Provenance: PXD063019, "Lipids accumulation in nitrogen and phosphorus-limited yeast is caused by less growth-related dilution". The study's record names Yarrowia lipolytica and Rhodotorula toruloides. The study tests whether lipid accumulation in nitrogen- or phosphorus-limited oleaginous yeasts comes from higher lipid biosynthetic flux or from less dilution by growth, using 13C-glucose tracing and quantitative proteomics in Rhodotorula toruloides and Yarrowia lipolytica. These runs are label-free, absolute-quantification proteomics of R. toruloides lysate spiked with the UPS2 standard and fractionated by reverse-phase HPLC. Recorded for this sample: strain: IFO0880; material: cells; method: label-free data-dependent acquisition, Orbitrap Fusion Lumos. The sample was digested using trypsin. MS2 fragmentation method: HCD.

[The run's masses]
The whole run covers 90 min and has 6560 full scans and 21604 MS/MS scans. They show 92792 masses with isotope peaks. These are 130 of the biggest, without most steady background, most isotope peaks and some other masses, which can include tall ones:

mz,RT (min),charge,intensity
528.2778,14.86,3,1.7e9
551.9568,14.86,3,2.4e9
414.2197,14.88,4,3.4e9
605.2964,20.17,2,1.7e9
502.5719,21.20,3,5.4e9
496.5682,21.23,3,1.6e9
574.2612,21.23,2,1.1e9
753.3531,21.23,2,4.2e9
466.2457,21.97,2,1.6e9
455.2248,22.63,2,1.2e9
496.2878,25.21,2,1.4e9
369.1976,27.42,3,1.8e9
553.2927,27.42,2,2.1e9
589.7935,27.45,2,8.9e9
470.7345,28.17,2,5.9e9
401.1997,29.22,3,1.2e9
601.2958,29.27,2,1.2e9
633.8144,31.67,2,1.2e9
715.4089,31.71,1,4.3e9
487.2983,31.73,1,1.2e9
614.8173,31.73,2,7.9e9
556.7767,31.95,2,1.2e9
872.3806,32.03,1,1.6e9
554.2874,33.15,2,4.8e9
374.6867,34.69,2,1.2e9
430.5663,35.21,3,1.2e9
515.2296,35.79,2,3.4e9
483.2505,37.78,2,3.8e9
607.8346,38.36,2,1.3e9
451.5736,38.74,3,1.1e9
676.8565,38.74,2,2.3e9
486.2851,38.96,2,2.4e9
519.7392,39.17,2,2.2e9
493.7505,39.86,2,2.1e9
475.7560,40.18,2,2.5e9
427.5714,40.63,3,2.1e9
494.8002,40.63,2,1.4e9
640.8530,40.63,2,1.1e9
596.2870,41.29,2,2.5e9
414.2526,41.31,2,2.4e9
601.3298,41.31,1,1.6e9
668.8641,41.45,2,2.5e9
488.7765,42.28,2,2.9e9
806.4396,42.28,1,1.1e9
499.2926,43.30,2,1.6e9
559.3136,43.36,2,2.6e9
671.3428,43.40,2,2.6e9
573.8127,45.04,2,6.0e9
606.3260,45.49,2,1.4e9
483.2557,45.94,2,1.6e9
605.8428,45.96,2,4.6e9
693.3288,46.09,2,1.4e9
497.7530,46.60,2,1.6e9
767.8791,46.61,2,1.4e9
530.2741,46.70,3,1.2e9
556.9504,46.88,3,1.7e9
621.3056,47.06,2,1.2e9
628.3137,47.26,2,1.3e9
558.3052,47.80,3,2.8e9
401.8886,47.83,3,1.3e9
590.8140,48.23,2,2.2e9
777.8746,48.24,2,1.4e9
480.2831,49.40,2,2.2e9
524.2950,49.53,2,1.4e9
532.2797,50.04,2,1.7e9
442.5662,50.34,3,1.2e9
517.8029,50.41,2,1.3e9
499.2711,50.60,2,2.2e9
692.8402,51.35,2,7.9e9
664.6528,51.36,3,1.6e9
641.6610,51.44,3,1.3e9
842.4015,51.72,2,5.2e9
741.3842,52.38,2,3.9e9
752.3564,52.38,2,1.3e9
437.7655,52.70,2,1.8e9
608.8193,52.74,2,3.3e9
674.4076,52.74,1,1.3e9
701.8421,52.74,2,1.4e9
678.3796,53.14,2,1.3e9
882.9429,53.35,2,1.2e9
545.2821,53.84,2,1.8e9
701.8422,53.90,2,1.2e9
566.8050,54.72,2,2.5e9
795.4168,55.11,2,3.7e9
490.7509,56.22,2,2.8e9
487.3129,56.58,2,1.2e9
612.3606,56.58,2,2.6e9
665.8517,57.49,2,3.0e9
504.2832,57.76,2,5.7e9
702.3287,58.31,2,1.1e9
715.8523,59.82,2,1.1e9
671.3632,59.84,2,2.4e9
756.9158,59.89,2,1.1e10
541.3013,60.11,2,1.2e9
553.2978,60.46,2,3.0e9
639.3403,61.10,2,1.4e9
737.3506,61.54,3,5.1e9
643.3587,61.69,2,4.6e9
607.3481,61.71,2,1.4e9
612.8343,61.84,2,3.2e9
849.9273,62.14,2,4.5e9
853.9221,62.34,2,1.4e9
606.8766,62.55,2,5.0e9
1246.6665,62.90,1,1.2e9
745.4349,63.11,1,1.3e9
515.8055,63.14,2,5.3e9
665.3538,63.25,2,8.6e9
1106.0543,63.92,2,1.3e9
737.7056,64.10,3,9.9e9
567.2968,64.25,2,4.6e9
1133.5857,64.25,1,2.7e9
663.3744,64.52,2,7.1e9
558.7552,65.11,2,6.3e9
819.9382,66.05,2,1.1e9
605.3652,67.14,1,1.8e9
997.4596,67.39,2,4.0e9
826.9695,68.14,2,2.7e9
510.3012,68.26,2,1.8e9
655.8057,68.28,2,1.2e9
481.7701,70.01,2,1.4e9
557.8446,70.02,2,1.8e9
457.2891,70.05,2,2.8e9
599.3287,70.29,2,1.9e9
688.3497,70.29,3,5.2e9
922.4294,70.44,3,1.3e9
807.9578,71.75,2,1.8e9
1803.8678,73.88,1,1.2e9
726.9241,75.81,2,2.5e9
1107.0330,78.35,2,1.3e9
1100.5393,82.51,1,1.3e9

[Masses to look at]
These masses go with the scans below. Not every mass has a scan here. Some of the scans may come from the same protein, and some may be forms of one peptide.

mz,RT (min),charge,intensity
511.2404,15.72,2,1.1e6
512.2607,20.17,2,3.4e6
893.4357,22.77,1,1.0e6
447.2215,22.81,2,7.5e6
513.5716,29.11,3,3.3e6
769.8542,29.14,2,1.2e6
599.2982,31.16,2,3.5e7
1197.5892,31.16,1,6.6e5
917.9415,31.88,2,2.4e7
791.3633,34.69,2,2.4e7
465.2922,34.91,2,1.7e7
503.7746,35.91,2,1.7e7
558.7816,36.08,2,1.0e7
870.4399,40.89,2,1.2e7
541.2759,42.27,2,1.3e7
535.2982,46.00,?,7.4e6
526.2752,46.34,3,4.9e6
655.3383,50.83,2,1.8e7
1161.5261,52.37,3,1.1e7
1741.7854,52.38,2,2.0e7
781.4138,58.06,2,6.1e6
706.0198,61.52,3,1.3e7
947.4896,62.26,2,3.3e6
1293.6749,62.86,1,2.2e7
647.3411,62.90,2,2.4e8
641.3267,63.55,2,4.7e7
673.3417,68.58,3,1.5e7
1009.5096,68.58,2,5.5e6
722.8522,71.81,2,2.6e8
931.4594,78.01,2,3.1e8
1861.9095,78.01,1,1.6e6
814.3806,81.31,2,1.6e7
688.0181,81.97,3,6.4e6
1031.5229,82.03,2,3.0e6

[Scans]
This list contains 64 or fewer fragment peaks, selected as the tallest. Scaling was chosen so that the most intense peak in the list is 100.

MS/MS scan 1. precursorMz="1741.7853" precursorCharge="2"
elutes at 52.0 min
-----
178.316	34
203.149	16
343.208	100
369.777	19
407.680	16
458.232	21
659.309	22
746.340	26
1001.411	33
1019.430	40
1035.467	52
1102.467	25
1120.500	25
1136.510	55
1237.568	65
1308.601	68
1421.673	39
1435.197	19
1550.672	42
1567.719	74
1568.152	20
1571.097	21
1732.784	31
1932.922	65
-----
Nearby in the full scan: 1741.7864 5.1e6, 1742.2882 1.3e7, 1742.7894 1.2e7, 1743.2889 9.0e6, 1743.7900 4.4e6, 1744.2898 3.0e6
Labelled peaks: {"y3": 343.208, "y4": 458.232, "y6": 659.309, "y7": 746.340, "b9-H2O": 1001.411, "b9": 1019.430, "y10": 1035.467, "b10-H2O": 1102.467, "y11": 1136.510, "y12": 1237.568, "y13": 1308.601, "y14": 1421.673, "b14": 1550.672, "y31++": 1567.719, "precursor-H2O++": 1732.784, "y20": 1932.922}
Best match: YGQPEDETVTATEEPGNATALATTSTTSSNDPAR (probable)
From: leucine--tRNA ligase (FGENESH: predicted gene_12.68, A0A0K3CMW6)

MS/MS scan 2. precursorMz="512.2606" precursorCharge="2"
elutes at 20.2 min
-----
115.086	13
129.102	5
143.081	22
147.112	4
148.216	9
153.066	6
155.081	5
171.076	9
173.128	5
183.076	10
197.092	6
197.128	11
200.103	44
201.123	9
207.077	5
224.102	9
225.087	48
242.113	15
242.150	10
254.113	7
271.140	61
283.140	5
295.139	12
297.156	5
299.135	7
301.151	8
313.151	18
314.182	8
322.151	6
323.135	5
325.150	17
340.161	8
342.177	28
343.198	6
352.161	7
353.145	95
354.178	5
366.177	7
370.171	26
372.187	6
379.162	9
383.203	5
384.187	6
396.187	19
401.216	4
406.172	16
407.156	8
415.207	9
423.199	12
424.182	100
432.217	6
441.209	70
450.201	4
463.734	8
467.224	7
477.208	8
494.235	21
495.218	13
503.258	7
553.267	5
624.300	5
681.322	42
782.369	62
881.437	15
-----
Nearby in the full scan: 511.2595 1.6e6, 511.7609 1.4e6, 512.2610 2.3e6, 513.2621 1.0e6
Labelled peaks: {"a2": 115.086, "y1-H2O": 129.102, "b2": 143.081, "y1": 147.112, "b3": 242.150, "b4": 343.198, "y9-H2O++": 432.217, "precursor-H2O++": 503.258, "y5": 553.267, "y6": 624.300, "y7": 681.322, "y8": 782.369, "y9": 881.437}
Best match: AAVTGATSMSK (secure)
From: Uncharacterized protein (AAT19DRAFT_10028, A0A2T0A1P5)

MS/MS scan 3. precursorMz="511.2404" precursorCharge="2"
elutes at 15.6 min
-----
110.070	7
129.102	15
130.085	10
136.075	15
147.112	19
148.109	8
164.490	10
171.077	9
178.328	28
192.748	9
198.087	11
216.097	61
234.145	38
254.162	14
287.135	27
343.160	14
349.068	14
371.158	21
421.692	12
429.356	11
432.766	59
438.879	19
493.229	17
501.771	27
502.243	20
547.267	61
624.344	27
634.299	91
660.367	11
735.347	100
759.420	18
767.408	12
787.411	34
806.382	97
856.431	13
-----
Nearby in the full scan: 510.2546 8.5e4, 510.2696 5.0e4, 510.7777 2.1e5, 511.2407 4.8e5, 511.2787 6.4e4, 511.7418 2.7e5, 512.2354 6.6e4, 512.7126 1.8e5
Labelled peaks: {"b2-H2O": 198.087, "b2": 216.097, "b3": 287.135, "b4-NH3": 371.158, "y5": 547.267, "y6": 634.299, "y7": 735.347, "y8": 806.382}
Best match: TNATSPSGMR (probable)
From: Casein kinase II subunit beta (AAT19DRAFT_9920, A0A2T0A1E3)

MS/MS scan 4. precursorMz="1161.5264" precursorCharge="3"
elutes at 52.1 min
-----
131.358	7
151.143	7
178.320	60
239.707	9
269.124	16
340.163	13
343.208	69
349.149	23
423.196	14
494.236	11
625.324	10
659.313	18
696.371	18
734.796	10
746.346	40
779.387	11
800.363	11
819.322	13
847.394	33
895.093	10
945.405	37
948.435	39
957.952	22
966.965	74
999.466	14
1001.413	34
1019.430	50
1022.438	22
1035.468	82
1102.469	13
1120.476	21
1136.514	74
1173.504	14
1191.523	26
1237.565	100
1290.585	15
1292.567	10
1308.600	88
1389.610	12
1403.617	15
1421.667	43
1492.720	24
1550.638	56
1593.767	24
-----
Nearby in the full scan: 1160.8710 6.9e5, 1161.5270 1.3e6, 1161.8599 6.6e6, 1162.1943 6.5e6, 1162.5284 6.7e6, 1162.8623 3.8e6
Same neutral mass as scan 1, in a different charge state and at about the same time. The peaks in common include scan 1's b9, y3, y6, y7, y10, y11, y12 and y13.
Labelled peaks: {"internal-PGN": 269.124, "internal-PGNA": 340.163, "y3": 343.208, "b3": 349.149, "y6": 659.313, "y7": 746.346, "b7": 819.322, "y8": 847.394, "y9": 948.435, "y20-H2O++": 957.952, "y20++": 966.965, "b9-H2O": 1001.413, "b9": 1019.430, "y10": 1035.468, "b10-H2O": 1102.469, "b10": 1120.476, "y11": 1136.514, "b11-H2O": 1173.504, "b11": 1191.523, "y12": 1237.565, "y13-H2O": 1290.585, "b12": 1292.567, "y13": 1308.600, "y15": 1492.720, "b14": 1550.638, "y16": 1593.767}
Best match: YGQPEDETVTATEEPGNATALATTSTTSSNDPAR (secure)
From: leucine--tRNA ligase (FGENESH: predicted gene_12.68, A0A0K3CMW6)

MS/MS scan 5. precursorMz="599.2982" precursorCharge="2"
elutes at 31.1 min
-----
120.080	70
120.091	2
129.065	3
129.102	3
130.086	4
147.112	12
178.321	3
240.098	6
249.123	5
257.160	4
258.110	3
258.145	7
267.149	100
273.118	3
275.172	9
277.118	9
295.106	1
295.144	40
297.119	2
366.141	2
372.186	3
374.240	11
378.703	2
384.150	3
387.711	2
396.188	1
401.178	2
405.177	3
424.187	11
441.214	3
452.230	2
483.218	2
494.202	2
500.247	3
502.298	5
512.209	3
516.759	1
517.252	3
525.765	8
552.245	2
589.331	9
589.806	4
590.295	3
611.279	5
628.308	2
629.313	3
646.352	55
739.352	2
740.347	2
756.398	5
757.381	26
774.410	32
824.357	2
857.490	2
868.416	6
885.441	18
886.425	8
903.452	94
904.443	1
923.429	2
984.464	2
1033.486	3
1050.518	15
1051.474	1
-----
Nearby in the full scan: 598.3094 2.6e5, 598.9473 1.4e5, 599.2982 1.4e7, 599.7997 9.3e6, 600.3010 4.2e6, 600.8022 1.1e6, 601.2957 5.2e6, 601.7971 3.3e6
Labelled peaks: {"immonium F": 120.080, "y1-H2O": 129.102, "y1-NH3": 130.086, "y1": 147.112, "internal-EQ-H2O": 240.098, "internal-FE-CO": 249.123, "y2-H2O": 257.160, "internal-EQ": 258.110, "y2-NH3": 258.145, "a2": 267.149, "internal-QGS": 273.118, "y2": 275.172, "internal-FE": 277.118, "b2": 295.144, "internal-GSQV": 372.186, "y3": 374.240, "y7-H2O++": 378.703, "y7++": 387.711, "a3": 396.188, "internal-QGSQ": 401.178, "internal-FEQ": 405.177, "b3": 424.187, "y8++": 452.230, "y4": 502.298, "y9-H2O++": 516.759, "y9-NH3++": 517.252, "y9++": 525.765, "b4": 552.245, "y5": 589.331, "precursor-H2O++": 590.295, "y6": 646.352, "y7-H2O": 756.398, "y7-NH3": 757.381, "y7": 774.410, "b7": 824.357, "y8-H2O": 885.441, "y8-NH3": 886.425, "y8": 903.452, "b8": 923.429, "y9": 1050.518}
Best match: FFEQGSQVQK (secure)
From: Pumilio homology domain family member 3 (FGENESH: predicted gene_3.535, A0A0K3CBF8)

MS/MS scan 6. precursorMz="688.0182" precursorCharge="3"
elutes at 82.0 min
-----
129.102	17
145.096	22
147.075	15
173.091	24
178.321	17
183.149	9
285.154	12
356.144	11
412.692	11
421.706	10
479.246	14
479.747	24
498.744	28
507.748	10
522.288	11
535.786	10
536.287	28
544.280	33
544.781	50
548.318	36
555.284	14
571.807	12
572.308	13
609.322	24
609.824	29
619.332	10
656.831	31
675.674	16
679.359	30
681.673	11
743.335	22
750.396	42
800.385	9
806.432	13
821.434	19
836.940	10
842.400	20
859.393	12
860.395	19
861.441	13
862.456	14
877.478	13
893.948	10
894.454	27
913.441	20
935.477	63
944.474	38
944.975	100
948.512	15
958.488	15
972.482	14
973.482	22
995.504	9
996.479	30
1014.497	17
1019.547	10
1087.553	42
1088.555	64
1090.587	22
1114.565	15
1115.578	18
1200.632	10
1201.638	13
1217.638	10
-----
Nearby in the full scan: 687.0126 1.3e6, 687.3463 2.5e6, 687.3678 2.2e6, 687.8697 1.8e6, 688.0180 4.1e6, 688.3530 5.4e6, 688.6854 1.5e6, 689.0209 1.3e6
Labelled peaks: {"b7++": 421.706, "b9-H2O++": 498.744, "b9++": 507.748, "y4": 548.318, "b10-H2O++": 555.284, "b12++": 656.831, "y5": 679.359, "b6": 743.335, "y6": 750.396, "y7": 821.434, "b7": 842.400, "b8": 913.441, "y8": 935.477, "b17++": 944.474, "b9-H2O": 996.479, "b9": 1014.497}
Best match: HITFDEVATLNAAMPYIR (secure)
From: leucine--tRNA ligase (FGENESH: predicted gene_12.68, A0A0K3CMW6)

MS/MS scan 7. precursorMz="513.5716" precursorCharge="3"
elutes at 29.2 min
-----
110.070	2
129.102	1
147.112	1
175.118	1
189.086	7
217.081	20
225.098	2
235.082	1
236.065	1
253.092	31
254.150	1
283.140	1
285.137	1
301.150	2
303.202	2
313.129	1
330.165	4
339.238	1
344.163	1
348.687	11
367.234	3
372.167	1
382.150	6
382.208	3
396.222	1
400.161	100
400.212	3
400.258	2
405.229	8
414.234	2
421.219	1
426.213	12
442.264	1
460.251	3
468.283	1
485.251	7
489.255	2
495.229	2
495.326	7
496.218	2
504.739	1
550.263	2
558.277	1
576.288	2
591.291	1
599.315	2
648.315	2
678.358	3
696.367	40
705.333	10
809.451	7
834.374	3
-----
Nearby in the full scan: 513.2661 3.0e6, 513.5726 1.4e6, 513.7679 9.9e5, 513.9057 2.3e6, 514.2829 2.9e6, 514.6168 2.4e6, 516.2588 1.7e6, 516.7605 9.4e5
Labelled peaks: {"y1": 175.118, "b7-H2O++": 344.163, "y4": 460.251, "b5": 489.255, "b6-H2O": 558.277, "b6": 576.288, "y5": 591.291, "y6": 648.315, "b7": 705.333, "b8": 834.374}
Best match: RFAGGSEEGGMDVAR (probable)
From: DNA 3'-5' helicase (FGENESH: predicted gene_15.198, A0A0K3CUU3)

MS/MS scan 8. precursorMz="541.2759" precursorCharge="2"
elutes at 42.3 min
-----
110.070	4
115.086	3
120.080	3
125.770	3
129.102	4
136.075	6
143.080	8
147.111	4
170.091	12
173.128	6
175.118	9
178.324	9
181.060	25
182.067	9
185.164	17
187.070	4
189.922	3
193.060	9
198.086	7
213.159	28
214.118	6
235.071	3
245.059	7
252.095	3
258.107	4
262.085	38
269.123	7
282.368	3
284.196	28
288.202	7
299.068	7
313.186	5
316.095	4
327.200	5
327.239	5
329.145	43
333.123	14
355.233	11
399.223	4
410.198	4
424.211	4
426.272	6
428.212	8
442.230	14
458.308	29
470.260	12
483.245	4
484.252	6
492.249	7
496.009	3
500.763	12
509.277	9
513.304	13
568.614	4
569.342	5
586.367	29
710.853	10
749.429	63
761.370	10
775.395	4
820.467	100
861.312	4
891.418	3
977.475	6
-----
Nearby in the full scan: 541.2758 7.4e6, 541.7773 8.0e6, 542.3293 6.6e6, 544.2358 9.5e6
Labelled peaks: {"immonium Y": 136.075, "y1": 175.118, "b2-CH4SO": 198.086, "b2-NH3": 245.059, "b2": 262.085, "b3-CH4SO": 269.123, "internal-GLL": 284.196, "y2": 288.202, "b3-NH3": 316.095, "b3": 333.123, "y4": 458.308, "y8++": 484.252, "precursor-CH4SO++": 509.277, "y5-NH3": 569.342, "y5": 586.367, "y6": 749.429, "y7": 820.467}
Best match: NM(ox)AYQGLLR (secure)
From: leucine--tRNA ligase (FGENESH: predicted gene_12.68, A0A0K3CMW6)

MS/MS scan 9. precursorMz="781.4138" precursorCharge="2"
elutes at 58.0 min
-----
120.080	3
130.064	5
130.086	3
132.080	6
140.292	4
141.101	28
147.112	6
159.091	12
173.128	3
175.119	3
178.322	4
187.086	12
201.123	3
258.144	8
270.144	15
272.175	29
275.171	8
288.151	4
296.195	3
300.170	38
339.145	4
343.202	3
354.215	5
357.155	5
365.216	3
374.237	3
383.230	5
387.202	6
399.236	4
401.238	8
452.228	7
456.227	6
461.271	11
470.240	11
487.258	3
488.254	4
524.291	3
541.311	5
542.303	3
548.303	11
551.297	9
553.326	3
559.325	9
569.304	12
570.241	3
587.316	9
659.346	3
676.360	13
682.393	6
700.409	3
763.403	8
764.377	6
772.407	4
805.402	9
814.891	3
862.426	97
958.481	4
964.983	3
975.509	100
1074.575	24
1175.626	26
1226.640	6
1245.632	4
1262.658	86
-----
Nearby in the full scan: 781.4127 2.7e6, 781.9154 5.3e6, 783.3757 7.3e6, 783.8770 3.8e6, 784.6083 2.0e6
Labelled peaks: {"y1-NH3": 130.086, "y1": 147.112, "immonium W": 159.091, "internal-TV-CO": 173.128, "internal-TV": 201.123, "y2-NH3": 258.144, "a2": 272.175, "y2": 275.171, "b2": 300.170, "y3": 374.237, "b3": 387.202, "internal-STVL": 401.238, "y4": 461.271, "b4-H2O": 470.240, "b4": 488.254, "y5": 548.303, "a5": 559.325, "b5-H2O": 569.304, "b5": 587.316, "y6": 676.360, "b6-H2O": 682.393, "precursor-H2O++": 772.407, "y7": 805.402, "y8": 862.426, "y9-NH3": 958.481, "y9": 975.509, "y10": 1074.575, "y11": 1175.626, "y12-NH3": 1245.632, "y12": 1262.658}
Best match: LWSTVLGEQSSVQK (secure)
From: leucine--tRNA ligase (FGENESH: predicted gene_12.68, A0A0K3CMW6)

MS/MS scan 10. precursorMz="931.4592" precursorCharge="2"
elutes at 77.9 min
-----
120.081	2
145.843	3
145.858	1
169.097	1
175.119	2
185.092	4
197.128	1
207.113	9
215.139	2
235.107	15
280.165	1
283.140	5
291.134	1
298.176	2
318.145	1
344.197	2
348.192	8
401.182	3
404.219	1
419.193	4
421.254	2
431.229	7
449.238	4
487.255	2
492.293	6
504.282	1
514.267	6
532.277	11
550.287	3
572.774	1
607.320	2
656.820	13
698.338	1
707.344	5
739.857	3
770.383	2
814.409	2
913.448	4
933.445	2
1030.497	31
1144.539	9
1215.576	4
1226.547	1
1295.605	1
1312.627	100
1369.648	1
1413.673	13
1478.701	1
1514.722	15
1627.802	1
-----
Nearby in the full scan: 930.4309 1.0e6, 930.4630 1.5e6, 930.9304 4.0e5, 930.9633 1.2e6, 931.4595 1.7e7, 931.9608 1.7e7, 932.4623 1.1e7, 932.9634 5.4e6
Labelled peaks: {"immonium F": 120.081, "internal-PA": 169.097, "y1": 175.119, "internal-IT-H2O": 197.128, "a2": 207.113, "internal-IT": 215.139, "b2": 235.107, "internal-PAN": 283.140, "b3": 348.192, "y3": 421.254, "b4-H2O": 431.229, "b4": 449.238, "y4": 492.293, "b5-H2O": 532.277, "b5": 550.287, "y9++": 572.774, "y5": 607.320, "y11++": 656.820, "y12-H2O++": 698.338, "y12++": 707.344, "y6": 770.383, "y14++": 814.409, "y7": 933.445, "y8": 1030.497, "y9": 1144.539, "y10": 1215.576, "y11-NH3": 1295.605, "y11": 1312.627, "y12": 1413.673, "y13": 1514.722, "y14": 1627.802}
Best match: SFITTPANPYYDAFVR (secure)
From: leucine--tRNA ligase (FGENESH: predicted gene_12.68, A0A0K3CMW6)

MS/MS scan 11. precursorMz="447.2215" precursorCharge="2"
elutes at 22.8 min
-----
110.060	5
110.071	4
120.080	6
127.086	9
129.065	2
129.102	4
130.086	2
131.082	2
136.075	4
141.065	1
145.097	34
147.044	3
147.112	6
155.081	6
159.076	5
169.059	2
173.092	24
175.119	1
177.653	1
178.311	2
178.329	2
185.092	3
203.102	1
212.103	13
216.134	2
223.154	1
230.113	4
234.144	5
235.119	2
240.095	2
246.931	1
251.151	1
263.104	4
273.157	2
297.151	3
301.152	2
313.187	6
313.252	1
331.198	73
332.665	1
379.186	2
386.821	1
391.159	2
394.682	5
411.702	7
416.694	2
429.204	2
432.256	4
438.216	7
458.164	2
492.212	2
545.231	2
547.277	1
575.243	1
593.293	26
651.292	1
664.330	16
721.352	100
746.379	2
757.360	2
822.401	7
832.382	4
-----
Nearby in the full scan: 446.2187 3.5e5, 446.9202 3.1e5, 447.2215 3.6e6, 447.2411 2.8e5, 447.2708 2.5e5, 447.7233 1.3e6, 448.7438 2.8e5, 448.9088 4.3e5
Labelled peaks: {"immonium F": 120.080, "internal-GA": 129.065, "y1-H2O": 129.102, "y1-NH3": 130.086, "internal-TG-CO": 131.082, "internal-TG-H2O": 141.065, "a2": 145.097, "y1": 147.112, "b2-H2O": 155.081, "internal-TG": 159.076, "b2": 173.092, "internal-PS": 185.092, "b3-H2O": 212.103, "y2-H2O": 216.134, "b3": 230.113, "y2": 234.144, "internal-FD": 263.104, "a4": 273.157, "y5++": 297.151, "b4": 301.152, "y3-H2O": 313.187, "y3": 331.198, "y6++": 332.665, "internal-GAFD": 391.159, "y8++": 411.702, "y4-NH3": 429.204, "precursor-H2O++": 438.216, "b6-H2O": 545.231, "y5": 593.293, "y6": 664.330, "y7": 721.352, "y8": 822.401}
Best match: ATGAFDPSK (secure)
From: leucine--tRNA ligase (FGENESH: predicted gene_12.68, A0A0K3CMW6)

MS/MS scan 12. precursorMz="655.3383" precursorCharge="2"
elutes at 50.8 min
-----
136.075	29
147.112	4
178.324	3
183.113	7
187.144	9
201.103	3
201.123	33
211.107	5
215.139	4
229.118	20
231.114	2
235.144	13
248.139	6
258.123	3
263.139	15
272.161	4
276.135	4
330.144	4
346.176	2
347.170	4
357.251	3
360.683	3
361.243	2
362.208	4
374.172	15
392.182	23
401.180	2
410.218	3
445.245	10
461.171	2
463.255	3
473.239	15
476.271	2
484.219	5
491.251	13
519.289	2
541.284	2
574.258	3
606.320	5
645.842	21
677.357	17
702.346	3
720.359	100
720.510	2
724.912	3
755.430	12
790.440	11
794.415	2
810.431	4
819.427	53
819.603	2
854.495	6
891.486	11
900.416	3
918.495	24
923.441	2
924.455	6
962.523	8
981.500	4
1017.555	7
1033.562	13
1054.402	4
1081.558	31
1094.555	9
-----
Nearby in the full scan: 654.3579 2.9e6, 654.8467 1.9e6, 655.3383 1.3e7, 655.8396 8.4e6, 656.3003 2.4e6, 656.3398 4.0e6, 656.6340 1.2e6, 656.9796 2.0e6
Labelled peaks: {"immonium Y": 136.075, "y1": 147.112, "internal-TI-CO": 187.144, "a2": 201.123, "b2-H2O": 211.107, "internal-TI": 215.139, "b2": 229.118, "internal-VY-CO": 235.144, "internal-VY": 263.139, "y6++": 360.683, "y3": 361.243, "internal-VYV": 362.208, "b3-H2O": 374.172, "b3": 392.182, "y7++": 410.218, "internal-PM(ox)DT": 461.171, "a4": 463.255, "b4-H2O": 473.239, "y4": 476.271, "b4": 491.251, "y9++": 541.284, "y6-H2O": 702.346, "y6": 720.359, "y7-CH4SO": 755.430, "y7": 819.427, "y8-CH4SO": 854.495, "y8": 918.495, "y9-CH4SO": 1017.555, "y9": 1081.558}
Best match: EVYVVPM(ox)DTIK (secure)
From: leucine--tRNA ligase (FGENESH: predicted gene_12.68, A0A0K3CMW6)

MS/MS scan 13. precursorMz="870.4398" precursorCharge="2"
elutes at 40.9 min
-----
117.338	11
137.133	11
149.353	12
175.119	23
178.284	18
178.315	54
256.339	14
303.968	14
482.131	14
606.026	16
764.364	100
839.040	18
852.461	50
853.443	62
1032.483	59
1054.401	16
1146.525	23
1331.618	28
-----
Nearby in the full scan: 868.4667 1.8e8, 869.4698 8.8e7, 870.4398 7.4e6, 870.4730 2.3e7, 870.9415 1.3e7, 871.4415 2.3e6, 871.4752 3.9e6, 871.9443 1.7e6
Labelled peaks: -
Best match: unidentified

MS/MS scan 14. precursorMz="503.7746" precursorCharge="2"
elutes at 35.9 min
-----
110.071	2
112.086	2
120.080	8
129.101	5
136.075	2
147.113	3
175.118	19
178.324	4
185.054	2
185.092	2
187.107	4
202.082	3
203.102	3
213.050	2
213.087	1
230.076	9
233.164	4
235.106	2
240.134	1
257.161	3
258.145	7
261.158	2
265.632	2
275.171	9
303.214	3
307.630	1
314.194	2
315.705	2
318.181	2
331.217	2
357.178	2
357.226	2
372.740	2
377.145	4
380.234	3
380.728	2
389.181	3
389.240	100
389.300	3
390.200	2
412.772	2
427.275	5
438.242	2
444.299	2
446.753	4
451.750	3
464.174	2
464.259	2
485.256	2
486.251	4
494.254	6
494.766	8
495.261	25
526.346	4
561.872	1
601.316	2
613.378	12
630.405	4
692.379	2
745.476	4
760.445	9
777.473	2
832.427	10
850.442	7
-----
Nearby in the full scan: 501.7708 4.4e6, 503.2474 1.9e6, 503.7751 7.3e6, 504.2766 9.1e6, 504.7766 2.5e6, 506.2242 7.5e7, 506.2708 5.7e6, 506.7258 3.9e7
Labelled peaks: {"immonium R-NH3": 112.086, "immonium F": 120.080, "y1": 175.118, "internal-SV": 187.107, "a2": 202.082, "b2-NH3": 213.050, "b2": 230.076, "internal-FS": 235.106, "y2-NH3": 314.194, "y5++": 315.705, "y2": 331.217, "b3": 377.145, "y6-H2O++": 380.234, "y6-NH3++": 380.728, "y6++": 389.240, "y3-NH3": 427.275, "y7-NH3++": 438.242, "y3": 444.299, "y7++": 446.753, "b4": 464.174, "precursor-H2O++": 494.766, "precursor-NH3++": 495.261, "y4-NH3": 526.346, "y5-NH3": 613.378, "y5": 630.405, "y6-NH3": 760.445, "y6": 777.473, "b7": 832.427}
Best match: NDFSVLRR (probable)
From: BY PROTMAP: gi|472584912|gb|EMS22487.1| vacuolar protein sorting-associated protein VPS5 [Rhodosporidium toruloides NP11] gi|647400952|emb|CDR46828.1| RHTO0S13e02322g1_1 [Rhodosporidium toruloides] (FGENESH: predicted gene_16.153, A0A0K3CVC8)

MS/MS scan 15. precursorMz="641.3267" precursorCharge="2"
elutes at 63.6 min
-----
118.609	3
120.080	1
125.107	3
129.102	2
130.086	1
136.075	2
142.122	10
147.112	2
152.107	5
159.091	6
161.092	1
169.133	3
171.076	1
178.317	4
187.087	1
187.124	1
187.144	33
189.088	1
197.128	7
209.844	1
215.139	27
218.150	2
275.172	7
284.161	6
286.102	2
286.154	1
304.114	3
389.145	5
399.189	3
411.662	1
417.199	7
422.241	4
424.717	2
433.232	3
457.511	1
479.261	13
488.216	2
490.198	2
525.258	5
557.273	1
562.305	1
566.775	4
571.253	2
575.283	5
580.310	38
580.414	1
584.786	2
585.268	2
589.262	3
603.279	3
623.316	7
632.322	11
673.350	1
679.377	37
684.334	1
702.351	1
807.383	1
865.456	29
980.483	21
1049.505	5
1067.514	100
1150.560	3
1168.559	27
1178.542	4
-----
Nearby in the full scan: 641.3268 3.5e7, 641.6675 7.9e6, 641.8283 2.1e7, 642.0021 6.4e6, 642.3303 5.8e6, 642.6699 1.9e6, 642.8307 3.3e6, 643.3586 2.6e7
Labelled peaks: {"immonium F": 120.080, "y1-H2O": 129.102, "y1-NH3": 130.086, "y1": 147.112, "immonium W": 159.091, "internal-TS-CO": 161.092, "internal-TS-H2O": 171.076, "a2": 187.144, "internal-TS": 189.088, "b2-H2O": 197.128, "b2": 215.139, "y2": 218.150, "y3": 275.172, "b3-H2O": 284.161, "internal-TSD-H2O": 286.102, "internal-WV": 286.154, "internal-TSD": 304.114, "internal-SDW": 389.145, "b4-H2O": 399.189, "b4": 417.199, "y4": 422.241, "y8-NH3++": 424.717, "y8++": 433.232, "y5": 479.261, "internal-SDWV": 488.216, "y10-H2O++": 525.258, "a5": 575.283, "y6": 580.310, "y11++": 584.786, "b5-H2O": 585.268, "b5": 603.279, "precursor-H2O++": 632.322, "y7": 679.377, "b6-H2O": 684.334, "b6": 702.351, "y8": 865.456, "y9": 980.483, "y10-H2O": 1049.505, "y10": 1067.514, "y11-H2O": 1150.560, "y11": 1168.559}
Best match: LTSDWVTGFGAK (secure)
From: Pumilio homology domain family member 3 (FGENESH: predicted gene_3.535, A0A0K3CBF8)

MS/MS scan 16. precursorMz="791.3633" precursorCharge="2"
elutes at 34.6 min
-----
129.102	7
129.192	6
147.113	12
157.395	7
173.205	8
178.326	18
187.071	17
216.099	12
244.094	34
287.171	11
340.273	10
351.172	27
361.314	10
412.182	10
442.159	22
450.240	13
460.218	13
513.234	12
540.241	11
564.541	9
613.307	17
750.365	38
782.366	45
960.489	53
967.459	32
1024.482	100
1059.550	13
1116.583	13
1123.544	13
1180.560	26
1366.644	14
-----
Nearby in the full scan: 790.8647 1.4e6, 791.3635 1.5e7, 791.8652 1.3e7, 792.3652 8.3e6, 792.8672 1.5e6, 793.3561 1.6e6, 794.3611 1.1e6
Labelled peaks: {"y1-H2O": 129.102, "y1": 147.113, "internal-GE": 187.071, "b2": 216.099, "internal-GEG": 244.094, "y3-CH4SO": 287.171, "y3": 351.172, "internal-GPQE": 412.182, "b5-NH3": 442.159, "y4": 450.240, "b6-H2O": 540.241, "y5": 613.307, "precursor-H2O++": 782.366, "y9-CH4SO": 960.489, "y8": 967.459, "y9": 1024.482, "y10-CH4SO": 1059.550, "y10": 1123.544, "y11": 1180.560, "y13": 1366.644}
Best match: QSGEGVGPQEYVGM(ox)K (secure)
From: leucine--tRNA ligase (FGENESH: predicted gene_12.68, A0A0K3CMW6)

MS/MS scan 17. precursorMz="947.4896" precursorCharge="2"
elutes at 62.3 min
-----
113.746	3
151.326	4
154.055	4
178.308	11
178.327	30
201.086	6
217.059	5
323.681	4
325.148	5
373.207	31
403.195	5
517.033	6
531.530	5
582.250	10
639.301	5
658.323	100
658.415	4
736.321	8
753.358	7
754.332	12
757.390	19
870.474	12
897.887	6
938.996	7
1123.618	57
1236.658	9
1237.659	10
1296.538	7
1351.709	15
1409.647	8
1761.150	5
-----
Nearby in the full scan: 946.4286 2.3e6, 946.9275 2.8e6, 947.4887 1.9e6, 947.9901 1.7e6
Labelled peaks: {"b2": 201.086, "y3": 373.207, "y6": 658.323, "b7-H2O": 753.358, "b7-NH3": 754.332, "y7": 757.390, "y8": 870.474, "y11": 1123.618, "b12": 1236.658, "y12": 1237.659, "y13": 1351.709}
Best match: EALTQNNPGVIVPGMPEK (probable)
From: BY PROTMAP: gi|472584912|gb|EMS22487.1| vacuolar protein sorting-associated protein VPS5 [Rhodosporidium toruloides NP11] gi|647400952|emb|CDR46828.1| RHTO0S13e02322g1_1 [Rhodosporidium toruloides] (FGENESH: predicted gene_16.153, A0A0K3CVC8)

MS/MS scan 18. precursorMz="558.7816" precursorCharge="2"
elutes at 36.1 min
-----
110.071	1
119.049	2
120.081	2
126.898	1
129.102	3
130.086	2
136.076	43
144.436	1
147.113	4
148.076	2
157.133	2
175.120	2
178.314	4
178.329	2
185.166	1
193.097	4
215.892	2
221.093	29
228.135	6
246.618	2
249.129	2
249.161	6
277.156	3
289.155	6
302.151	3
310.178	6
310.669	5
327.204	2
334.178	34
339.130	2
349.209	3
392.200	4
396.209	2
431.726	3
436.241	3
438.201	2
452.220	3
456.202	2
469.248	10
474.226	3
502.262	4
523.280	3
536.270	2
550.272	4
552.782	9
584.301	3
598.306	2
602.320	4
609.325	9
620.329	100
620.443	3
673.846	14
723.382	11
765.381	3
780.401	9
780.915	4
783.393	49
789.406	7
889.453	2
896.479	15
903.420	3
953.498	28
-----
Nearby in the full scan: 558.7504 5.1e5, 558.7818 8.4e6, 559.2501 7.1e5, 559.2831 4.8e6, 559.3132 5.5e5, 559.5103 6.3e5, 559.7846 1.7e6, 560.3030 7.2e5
Labelled peaks: {"y1-H2O": 129.102, "y1-NH3": 130.086, "immonium Y": 136.076, "y1": 147.113, "a2": 193.097, "b2": 221.093, "internal-LY-CO": 249.161, "internal-LY": 277.156, "y6-NH3++": 302.151, "y6++": 310.669, "b3": 334.178, "y3": 349.209, "y7++": 392.200, "y4": 436.241, "y5": 523.280, "precursor-NH3++": 550.272, "y6-H2O": 602.320, "y6": 620.329, "y7-H2O": 765.381, "y7": 783.393, "y8": 896.479, "y9": 953.498}
Best match: YGLYPSSTTK (secure)
From: leucine--tRNA ligase (FGENESH: predicted gene_12.68, A0A0K3CMW6)

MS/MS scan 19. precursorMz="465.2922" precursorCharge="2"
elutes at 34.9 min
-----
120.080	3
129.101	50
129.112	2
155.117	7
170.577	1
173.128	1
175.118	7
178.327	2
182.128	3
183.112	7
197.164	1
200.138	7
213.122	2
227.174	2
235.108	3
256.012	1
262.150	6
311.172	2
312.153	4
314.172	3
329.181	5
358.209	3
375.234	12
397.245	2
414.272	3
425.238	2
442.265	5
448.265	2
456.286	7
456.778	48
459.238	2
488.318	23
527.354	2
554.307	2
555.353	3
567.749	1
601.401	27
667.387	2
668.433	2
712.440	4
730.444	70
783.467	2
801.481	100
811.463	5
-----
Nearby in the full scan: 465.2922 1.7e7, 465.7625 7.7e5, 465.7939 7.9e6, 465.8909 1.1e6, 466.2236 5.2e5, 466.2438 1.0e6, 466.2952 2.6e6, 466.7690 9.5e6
Labelled peaks: {"immonium R": 129.112, "y1": 175.118, "b2-H2O": 182.128, "b2-NH3": 183.112, "b2": 200.138, "b4-NH3++": 213.122, "internal-LL": 227.174, "y2": 262.150, "b3-H2O": 311.172, "b3-NH3": 312.153, "internal-AEL": 314.172, "b3": 329.181, "y3-NH3": 358.209, "y3": 375.234, "a4": 414.272, "b4-NH3": 425.238, "b4": 442.265, "precursor-H2O++": 456.286, "precursor-NH3++": 456.778, "y4": 488.318, "a5": 527.354, "b5": 555.353, "y5": 601.401, "b6": 668.433, "y6-H2O": 712.440, "y6": 730.444, "y7-H2O": 783.467, "y7": 801.481}
Best match: KAELLLSR (secure)
From: leucine--tRNA ligase (FGENESH: predicted gene_12.68, A0A0K3CMW6)

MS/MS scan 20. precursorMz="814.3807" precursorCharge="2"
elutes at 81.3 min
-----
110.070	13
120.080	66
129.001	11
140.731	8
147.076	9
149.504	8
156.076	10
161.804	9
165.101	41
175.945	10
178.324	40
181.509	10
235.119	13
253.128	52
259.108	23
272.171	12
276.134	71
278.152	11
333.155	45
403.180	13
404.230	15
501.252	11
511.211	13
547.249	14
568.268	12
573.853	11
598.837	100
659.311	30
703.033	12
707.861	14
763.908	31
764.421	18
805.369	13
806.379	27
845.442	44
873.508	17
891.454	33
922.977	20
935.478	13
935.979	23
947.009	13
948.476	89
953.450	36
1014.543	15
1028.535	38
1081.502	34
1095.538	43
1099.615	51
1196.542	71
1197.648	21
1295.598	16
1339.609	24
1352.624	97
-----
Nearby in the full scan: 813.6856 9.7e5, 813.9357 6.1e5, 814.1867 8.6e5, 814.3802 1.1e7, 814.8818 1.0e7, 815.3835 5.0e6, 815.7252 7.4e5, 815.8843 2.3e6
Labelled peaks: {"immonium H": 110.070, "immonium F": 120.080, "y1": 156.076, "y2-H2O": 235.119, "y2": 253.128, "b2-NH3": 259.108, "b2": 276.134, "b3": 333.155, "y4": 501.252, "b5": 547.249, "y6": 659.311, "precursor-H2O++": 805.369, "y7": 806.379, "y8": 953.450, "y10": 1081.502, "y11": 1196.542, "y12": 1295.598, "y13": 1352.624}
Best match: FQGVDGAFFGTTFPH (secure)
From: Casein kinase II subunit beta (AAT19DRAFT_9920, A0A2T0A1E3)

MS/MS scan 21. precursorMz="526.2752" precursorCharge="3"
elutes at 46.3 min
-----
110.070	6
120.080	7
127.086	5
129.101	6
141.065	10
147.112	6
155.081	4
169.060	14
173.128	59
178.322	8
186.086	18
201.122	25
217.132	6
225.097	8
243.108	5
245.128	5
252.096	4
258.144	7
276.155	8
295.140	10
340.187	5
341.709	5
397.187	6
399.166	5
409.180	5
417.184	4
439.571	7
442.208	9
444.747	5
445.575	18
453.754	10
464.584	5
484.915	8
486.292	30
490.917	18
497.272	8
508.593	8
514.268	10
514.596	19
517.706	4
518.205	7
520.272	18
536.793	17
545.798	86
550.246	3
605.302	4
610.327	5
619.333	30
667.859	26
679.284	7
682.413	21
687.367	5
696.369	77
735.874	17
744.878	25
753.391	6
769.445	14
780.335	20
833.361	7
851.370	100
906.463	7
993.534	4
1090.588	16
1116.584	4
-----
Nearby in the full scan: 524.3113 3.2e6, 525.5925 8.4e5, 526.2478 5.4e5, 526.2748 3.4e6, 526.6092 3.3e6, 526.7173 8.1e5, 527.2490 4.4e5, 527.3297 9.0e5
Labelled peaks: {"immonium H": 110.070, "immonium F": 120.080, "internal-GP-CO": 127.086, "y1-H2O": 129.101, "y1": 147.112, "internal-GP": 155.081, "b2-NH3": 169.060, "b2": 186.086, "internal-PF-CO": 217.132, "b3-H2O": 225.097, "b3": 243.108, "internal-PF": 245.128, "y2-H2O": 258.144, "y2": 276.155, "internal-PIE": 340.187, "y6++": 341.709, "internal-PSHS": 409.180, "y8-H2O++": 444.747, "y12+++": 445.575, "y8++": 453.754, "y13+++": 464.584, "y4": 486.292, "y9++": 497.272, "precursor-H2O+++": 520.272, "y10-H2O++": 536.793, "y10++": 545.798, "internal-PSHSPV": 605.302, "y11-H2O++": 610.327, "y11++": 619.333, "y12++": 667.859, "y6": 682.413, "y13-H2O++": 687.367, "y13++": 696.369, "y14-NH3++": 744.878, "y14++": 753.391, "y7": 769.445, "y9": 993.534, "y10": 1090.588}
Best match: ANGPFPSHSPVPIEK (secure)
From: leucine--tRNA ligase (FGENESH: predicted gene_12.68, A0A0K3CMW6)

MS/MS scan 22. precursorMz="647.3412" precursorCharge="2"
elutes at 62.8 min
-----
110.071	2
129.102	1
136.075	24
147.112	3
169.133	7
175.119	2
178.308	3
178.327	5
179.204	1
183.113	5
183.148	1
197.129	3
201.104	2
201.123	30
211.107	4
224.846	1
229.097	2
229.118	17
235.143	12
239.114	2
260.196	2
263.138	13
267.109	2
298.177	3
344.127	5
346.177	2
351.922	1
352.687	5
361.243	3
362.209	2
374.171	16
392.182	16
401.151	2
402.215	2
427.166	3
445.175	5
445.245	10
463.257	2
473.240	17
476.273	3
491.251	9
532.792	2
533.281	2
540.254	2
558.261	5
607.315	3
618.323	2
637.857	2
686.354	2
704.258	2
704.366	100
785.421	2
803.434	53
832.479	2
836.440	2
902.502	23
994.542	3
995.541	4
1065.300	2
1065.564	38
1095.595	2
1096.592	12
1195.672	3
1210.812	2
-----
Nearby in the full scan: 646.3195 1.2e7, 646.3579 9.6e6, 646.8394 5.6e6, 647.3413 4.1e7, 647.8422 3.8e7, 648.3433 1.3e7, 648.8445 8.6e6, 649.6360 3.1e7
Relative to scan 12, this peptide measures about 15.99 Da lighter. Recurring here: scan 12's b2, b3, b4, y1, y3 and y4. Moved by the same mass, divided by the ion's charge: scan 12's y6 to 704.366, y6++ to 352.687, y7 to 803.434, y7++ to 402.215, y8 to 902.502.
Labelled peaks: {"y1-H2O": 129.102, "immonium Y": 136.075, "y1": 147.112, "internal-VP-CO": 169.133, "internal-VP": 197.129, "a2": 201.123, "b2-H2O": 211.107, "b2": 229.118, "internal-VY-CO": 235.143, "y2": 260.196, "internal-VY": 263.138, "internal-PMD": 344.127, "y6++": 352.687, "y3": 361.243, "internal-VYV": 362.209, "b3-H2O": 374.171, "b3": 392.182, "y7++": 402.215, "internal-PMDT": 445.175, "a4": 463.257, "b4-H2O": 473.240, "y4": 476.273, "b4": 491.251, "y9++": 533.281, "internal-PMDTI": 558.261, "y5": 607.315, "y6-H2O": 686.354, "y6": 704.366, "y7-H2O": 785.421, "y7": 803.434, "y8": 902.502, "y9": 1065.564}
Best match: EVYVVPMDTIK (secure)
From: leucine--tRNA ligase (FGENESH: predicted gene_12.68, A0A0K3CMW6)

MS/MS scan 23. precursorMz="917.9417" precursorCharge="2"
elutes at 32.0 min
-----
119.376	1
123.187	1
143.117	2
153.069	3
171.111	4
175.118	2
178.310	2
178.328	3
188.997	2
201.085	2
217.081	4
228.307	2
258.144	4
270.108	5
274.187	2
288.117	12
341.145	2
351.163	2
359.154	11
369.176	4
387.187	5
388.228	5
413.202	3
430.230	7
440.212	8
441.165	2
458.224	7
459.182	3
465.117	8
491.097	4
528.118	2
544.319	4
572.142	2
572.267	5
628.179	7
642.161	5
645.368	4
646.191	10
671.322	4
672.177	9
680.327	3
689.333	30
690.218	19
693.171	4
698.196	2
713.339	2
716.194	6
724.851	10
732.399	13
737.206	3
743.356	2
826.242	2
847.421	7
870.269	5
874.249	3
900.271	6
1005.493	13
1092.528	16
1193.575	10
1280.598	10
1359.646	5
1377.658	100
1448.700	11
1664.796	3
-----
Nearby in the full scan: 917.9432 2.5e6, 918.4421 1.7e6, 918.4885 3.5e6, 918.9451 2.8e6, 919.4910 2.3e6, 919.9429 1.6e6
Labelled peaks: {"a2": 143.117, "b2": 171.111, "y1": 175.118, "internal-EA": 201.085, "internal-SE": 217.081, "b3": 258.144, "internal-ASE-H2O": 270.108, "y2": 274.187, "internal-ASE": 288.117, "internal-ASEA": 359.154, "b4-H2O": 369.176, "b4": 387.187, "y3": 388.228, "a5": 430.230, "b5-H2O": 440.212, "b5": 458.224, "y5": 544.319, "y6": 645.368, "y14-H2O++": 680.327, "y14++": 689.333, "y15++": 724.851, "y7": 732.399, "b8": 743.356, "y8": 847.421, "y10": 1005.493, "y11": 1092.528, "y12": 1193.575, "y13": 1280.598, "y14-H2O": 1359.646, "y14": 1377.658, "y15": 1448.700}
Best match: VASEAPSTSSADSTGVNVR (secure)
From: BY PROTMAP: gi|472584912|gb|EMS22487.1| vacuolar protein sorting-associated protein VPS5 [Rhodosporidium toruloides NP11] gi|647400952|emb|CDR46828.1| RHTO0S13e02322g1_1 [Rhodosporidium toruloides] (FGENESH: predicted gene_16.153, A0A0K3CVC8)

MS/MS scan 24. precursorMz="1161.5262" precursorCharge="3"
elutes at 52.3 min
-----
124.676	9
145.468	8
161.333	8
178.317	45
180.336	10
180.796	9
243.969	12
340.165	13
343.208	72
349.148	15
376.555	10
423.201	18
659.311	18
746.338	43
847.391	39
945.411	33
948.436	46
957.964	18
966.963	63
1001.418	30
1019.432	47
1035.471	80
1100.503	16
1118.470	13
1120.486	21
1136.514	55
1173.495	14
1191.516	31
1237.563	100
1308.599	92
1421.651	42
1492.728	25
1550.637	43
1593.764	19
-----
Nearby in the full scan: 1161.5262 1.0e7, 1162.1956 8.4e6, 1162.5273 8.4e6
Same precursor as scan 4 and at about the same time. The peaks in common include that scan's y9, y10, y11, y12, y13, y15, y16 and y20++.
Labelled peaks: {"y3": 343.208, "b3": 349.148, "y6": 659.311, "y7": 746.338, "y8": 847.391, "y9": 948.436, "y20-H2O++": 957.964, "y20++": 966.963, "b9-H2O": 1001.418, "b9": 1019.432, "y10": 1035.471, "b10": 1120.486, "y11": 1136.514, "b11-H2O": 1173.495, "b11": 1191.516, "y12": 1237.563, "y13": 1308.599, "y15": 1492.728, "b14": 1550.637, "y16": 1593.764}
Best match: YGQPEDETVTATEEPGNATALATTSTTSSNDPAR (probable)
From: leucine--tRNA ligase (FGENESH: predicted gene_12.68, A0A0K3CMW6)

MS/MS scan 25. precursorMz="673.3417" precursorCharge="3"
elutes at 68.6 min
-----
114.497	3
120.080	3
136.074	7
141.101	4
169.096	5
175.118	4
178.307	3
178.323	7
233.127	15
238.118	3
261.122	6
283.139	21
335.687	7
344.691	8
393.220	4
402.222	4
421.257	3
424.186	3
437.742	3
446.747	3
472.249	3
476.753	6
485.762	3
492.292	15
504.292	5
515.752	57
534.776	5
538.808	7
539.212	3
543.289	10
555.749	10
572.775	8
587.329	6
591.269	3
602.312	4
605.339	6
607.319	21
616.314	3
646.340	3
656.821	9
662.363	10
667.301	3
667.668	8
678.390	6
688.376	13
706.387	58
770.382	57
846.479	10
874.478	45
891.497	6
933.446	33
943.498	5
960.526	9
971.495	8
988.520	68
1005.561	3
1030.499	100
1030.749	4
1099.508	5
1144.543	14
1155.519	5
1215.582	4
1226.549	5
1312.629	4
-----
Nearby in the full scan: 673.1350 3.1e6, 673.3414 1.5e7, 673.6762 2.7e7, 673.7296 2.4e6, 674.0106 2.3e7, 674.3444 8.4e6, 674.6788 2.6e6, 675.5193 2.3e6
Against scan 10, the neutral mass is about 156.10 Da heavier. Recurring here: that scan's y6, y7, y8, y9, y9++, y10, y11 and y11++. Moved by the same mass: scan 10's b3 to 504.292 (b4 here), b4 to 605.339 (b5 here), b5 to 706.387 (b6 here).
Labelled peaks: {"immonium F": 120.080, "immonium Y": 136.074, "internal-PA-CO": 141.101, "internal-PA": 169.096, "y1": 175.118, "internal-PY-CO": 233.127, "internal-PY": 261.122, "internal-PAN": 283.139, "b6-H2O++": 344.691, "b7-H2O++": 393.220, "b7++": 402.222, "y3": 421.257, "internal-PYY": 424.186, "b8++": 437.742, "b9-H2O++": 485.762, "y4": 492.292, "b4": 504.292, "y8++": 515.752, "b10-NH3++": 534.776, "internal-PYYD": 539.212, "b10++": 543.289, "y9++": 572.775, "b5-H2O": 587.329, "b5": 605.339, "y5": 607.319, "b11-NH3++": 616.314, "y11++": 656.821, "precursor-NH3+++": 667.668, "a6": 678.390, "b6-H2O": 688.376, "b6": 706.387, "y6": 770.382, "a8": 846.479, "b8": 874.478, "y7": 933.446, "a9": 960.526, "b9-NH3": 971.495, "b9": 988.520, "y8": 1030.499, "y9": 1144.543, "y10": 1215.582, "y11": 1312.629}
Best match: RSFITTPANPYYDAFVR (secure)
From: leucine--tRNA ligase (FGENESH: predicted gene_12.68, A0A0K3CMW6)

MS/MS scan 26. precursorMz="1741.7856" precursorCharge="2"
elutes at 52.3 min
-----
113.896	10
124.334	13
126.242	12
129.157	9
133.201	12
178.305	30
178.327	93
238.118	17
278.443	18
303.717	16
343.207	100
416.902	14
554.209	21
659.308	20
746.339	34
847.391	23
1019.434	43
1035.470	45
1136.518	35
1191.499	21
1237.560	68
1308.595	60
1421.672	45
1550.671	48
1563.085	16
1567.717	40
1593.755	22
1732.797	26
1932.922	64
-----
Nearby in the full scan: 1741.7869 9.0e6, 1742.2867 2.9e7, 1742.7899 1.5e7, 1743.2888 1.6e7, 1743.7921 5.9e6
The same neutral mass as scan 24, in a different charge state and at about the same time. Shared peaks include that scan's y6, y7, y8, y10, y11, y12, y13 and y16.
Labelled peaks: {"y3": 343.207, "y6": 659.308, "y7": 746.339, "y8": 847.391, "b9": 1019.434, "y10": 1035.470, "y11": 1136.518, "b11": 1191.499, "y12": 1237.560, "y13": 1308.595, "y14": 1421.672, "b14": 1550.671, "y31++": 1567.717, "y16": 1593.755, "precursor-H2O++": 1732.797, "y20": 1932.922}
Best match: YGQPEDETVTATEEPGNATALATTSTTSSNDPAR (probable)
From: leucine--tRNA ligase (FGENESH: predicted gene_12.68, A0A0K3CMW6)

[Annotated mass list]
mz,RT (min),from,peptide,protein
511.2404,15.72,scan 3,TNATSPSGMR,Casein kinase II subunit beta (A0A2T0A1E3)
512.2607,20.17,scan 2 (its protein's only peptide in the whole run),AAVTGATSMSK,Uncharacterized protein (A0A2T0A1P5) (rests on one peptide)
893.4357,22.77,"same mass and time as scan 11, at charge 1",ATGAFDPSK,leucine--tRNA ligase (A0A0K3CMW6)
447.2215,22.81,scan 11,ATGAFDPSK,leucine--tRNA ligase (A0A0K3CMW6)
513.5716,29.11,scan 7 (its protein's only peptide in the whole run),RFAGGSEEGGMDVAR,DNA 3'-5' helicase (A0A0K3CUU3) (rests on one peptide)
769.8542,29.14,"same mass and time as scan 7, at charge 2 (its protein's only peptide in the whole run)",RFAGGSEEGGMDVAR,DNA 3'-5' helicase (A0A0K3CUU3) (rests on one peptide)
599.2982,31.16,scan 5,FFEQGSQVQK,Pumilio homology domain family member 3 (A0A0K3CBF8)
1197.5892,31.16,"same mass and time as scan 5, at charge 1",FFEQGSQVQK,Pumilio homology domain family member 3 (A0A0K3CBF8)
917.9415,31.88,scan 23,VASEAPSTSSADSTGVNVR,BY PROTMAP: gi|472584912|gb|EMS22487.1| vacuolar protein sorting-associated protein VPS5 [Rhodosporidium toruloides NP11] gi|647400952|emb|CDR46828.1| RHTO0S13e02322g1_1 [Rhodosporidium toruloides] (A0A0K3CVC8)
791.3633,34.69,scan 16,QSGEGVGPQEYVGM(ox)K,leucine--tRNA ligase (A0A0K3CMW6)
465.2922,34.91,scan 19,KAELLLSR,leucine--tRNA ligase (A0A0K3CMW6)
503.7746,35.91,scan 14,NDFSVLRR,BY PROTMAP: gi|472584912|gb|EMS22487.1| vacuolar protein sorting-associated protein VPS5 [Rhodosporidium toruloides NP11] gi|647400952|emb|CDR46828.1| RHTO0S13e02322g1_1 [Rhodosporidium toruloides] (A0A0K3CVC8)
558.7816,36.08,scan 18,YGLYPSSTTK,leucine--tRNA ligase (A0A0K3CMW6)
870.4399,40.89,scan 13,not assigned,-
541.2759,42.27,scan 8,NM(ox)AYQGLLR,leucine--tRNA ligase (A0A0K3CMW6)
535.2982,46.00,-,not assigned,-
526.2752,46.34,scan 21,ANGPFPSHSPVPIEK,leucine--tRNA ligase (A0A0K3CMW6)
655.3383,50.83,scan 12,EVYVVPM(ox)DTIK,leucine--tRNA ligase (A0A0K3CMW6)
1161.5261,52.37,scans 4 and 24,YGQPEDETVTATEEPGNATALATTSTTSSNDPAR,leucine--tRNA ligase (A0A0K3CMW6)
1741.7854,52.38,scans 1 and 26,YGQPEDETVTATEEPGNATALATTSTTSSNDPAR,leucine--tRNA ligase (A0A0K3CMW6)
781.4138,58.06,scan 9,LWSTVLGEQSSVQK,leucine--tRNA ligase (A0A0K3CMW6)
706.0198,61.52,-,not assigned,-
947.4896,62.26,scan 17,EALTQNNPGVIVPGMPEK,BY PROTMAP: gi|472584912|gb|EMS22487.1| vacuolar protein sorting-associated protein VPS5 [Rhodosporidium toruloides NP11] gi|647400952|emb|CDR46828.1| RHTO0S13e02322g1_1 [Rhodosporidium toruloides] (A0A0K3CVC8)
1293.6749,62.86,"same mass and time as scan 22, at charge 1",EVYVVPMDTIK,leucine--tRNA ligase (A0A0K3CMW6)
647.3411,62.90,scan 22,EVYVVPMDTIK,leucine--tRNA ligase (A0A0K3CMW6)
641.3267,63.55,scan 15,LTSDWVTGFGAK,Pumilio homology domain family member 3 (A0A0K3CBF8)
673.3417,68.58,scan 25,RSFITTPANPYYDAFVR,leucine--tRNA ligase (A0A0K3CMW6)
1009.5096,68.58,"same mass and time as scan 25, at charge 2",RSFITTPANPYYDAFVR,leucine--tRNA ligase (A0A0K3CMW6)
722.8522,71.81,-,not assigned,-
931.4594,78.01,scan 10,SFITTPANPYYDAFVR,leucine--tRNA ligase (A0A0K3CMW6)
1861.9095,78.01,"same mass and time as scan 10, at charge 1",SFITTPANPYYDAFVR,leucine--tRNA ligase (A0A0K3CMW6)
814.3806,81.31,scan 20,FQGVDGAFFGTTFPH,Casein kinase II subunit beta (A0A2T0A1E3)
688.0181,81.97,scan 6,HITFDEVATLNAAMPYIR,leucine--tRNA ligase (A0A0K3CMW6)
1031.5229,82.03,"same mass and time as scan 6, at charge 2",HITFDEVATLNAAMPYIR,leucine--tRNA ligase (A0A0K3CMW6)

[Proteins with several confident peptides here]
- Scans 1, 4, 6, 8, 9, 10, 11, 12, 16, 18, 19, 21, 22, 24, 25 and 26: 12 peptides of leucine--tRNA ligase (FGENESH: predicted gene_12.68, A0A0K3CMW6). These scans cover residues 150-183, 245-261, 296-310, 358-367, 384-392, 422-432, 589-596, 687-701, 918-931, 975-983 and 1058-1075 of its 1120 residues.
- Scans 3 and 20: 2 peptides of Casein kinase II subunit beta (AAT19DRAFT_9920, A0A2T0A1E3). These scans cover residues 214-228 and 384-393 of its 489 residues.
- Scans 5 and 15: 2 peptides of Pumilio homology domain family member 3 (FGENESH: predicted gene_3.535, A0A0K3CBF8). These scans cover residues 129-140 and 646-655 of its 949 residues.
- Scans 14, 17 and 23: 3 peptides of BY PROTMAP: gi|472584912|gb|EMS22487.1| vacuolar protein sorting-associated protein VPS5 [Rhodosporidium toruloides NP11] gi|647400952|emb|CDR46828.1| RHTO0S13e02322g1_1 [Rhodosporidium toruloides] (FGENESH: predicted gene_16.153, A0A0K3CVC8). These scans cover residues 319-337, 576-583 and 592-609 of its 941 residues.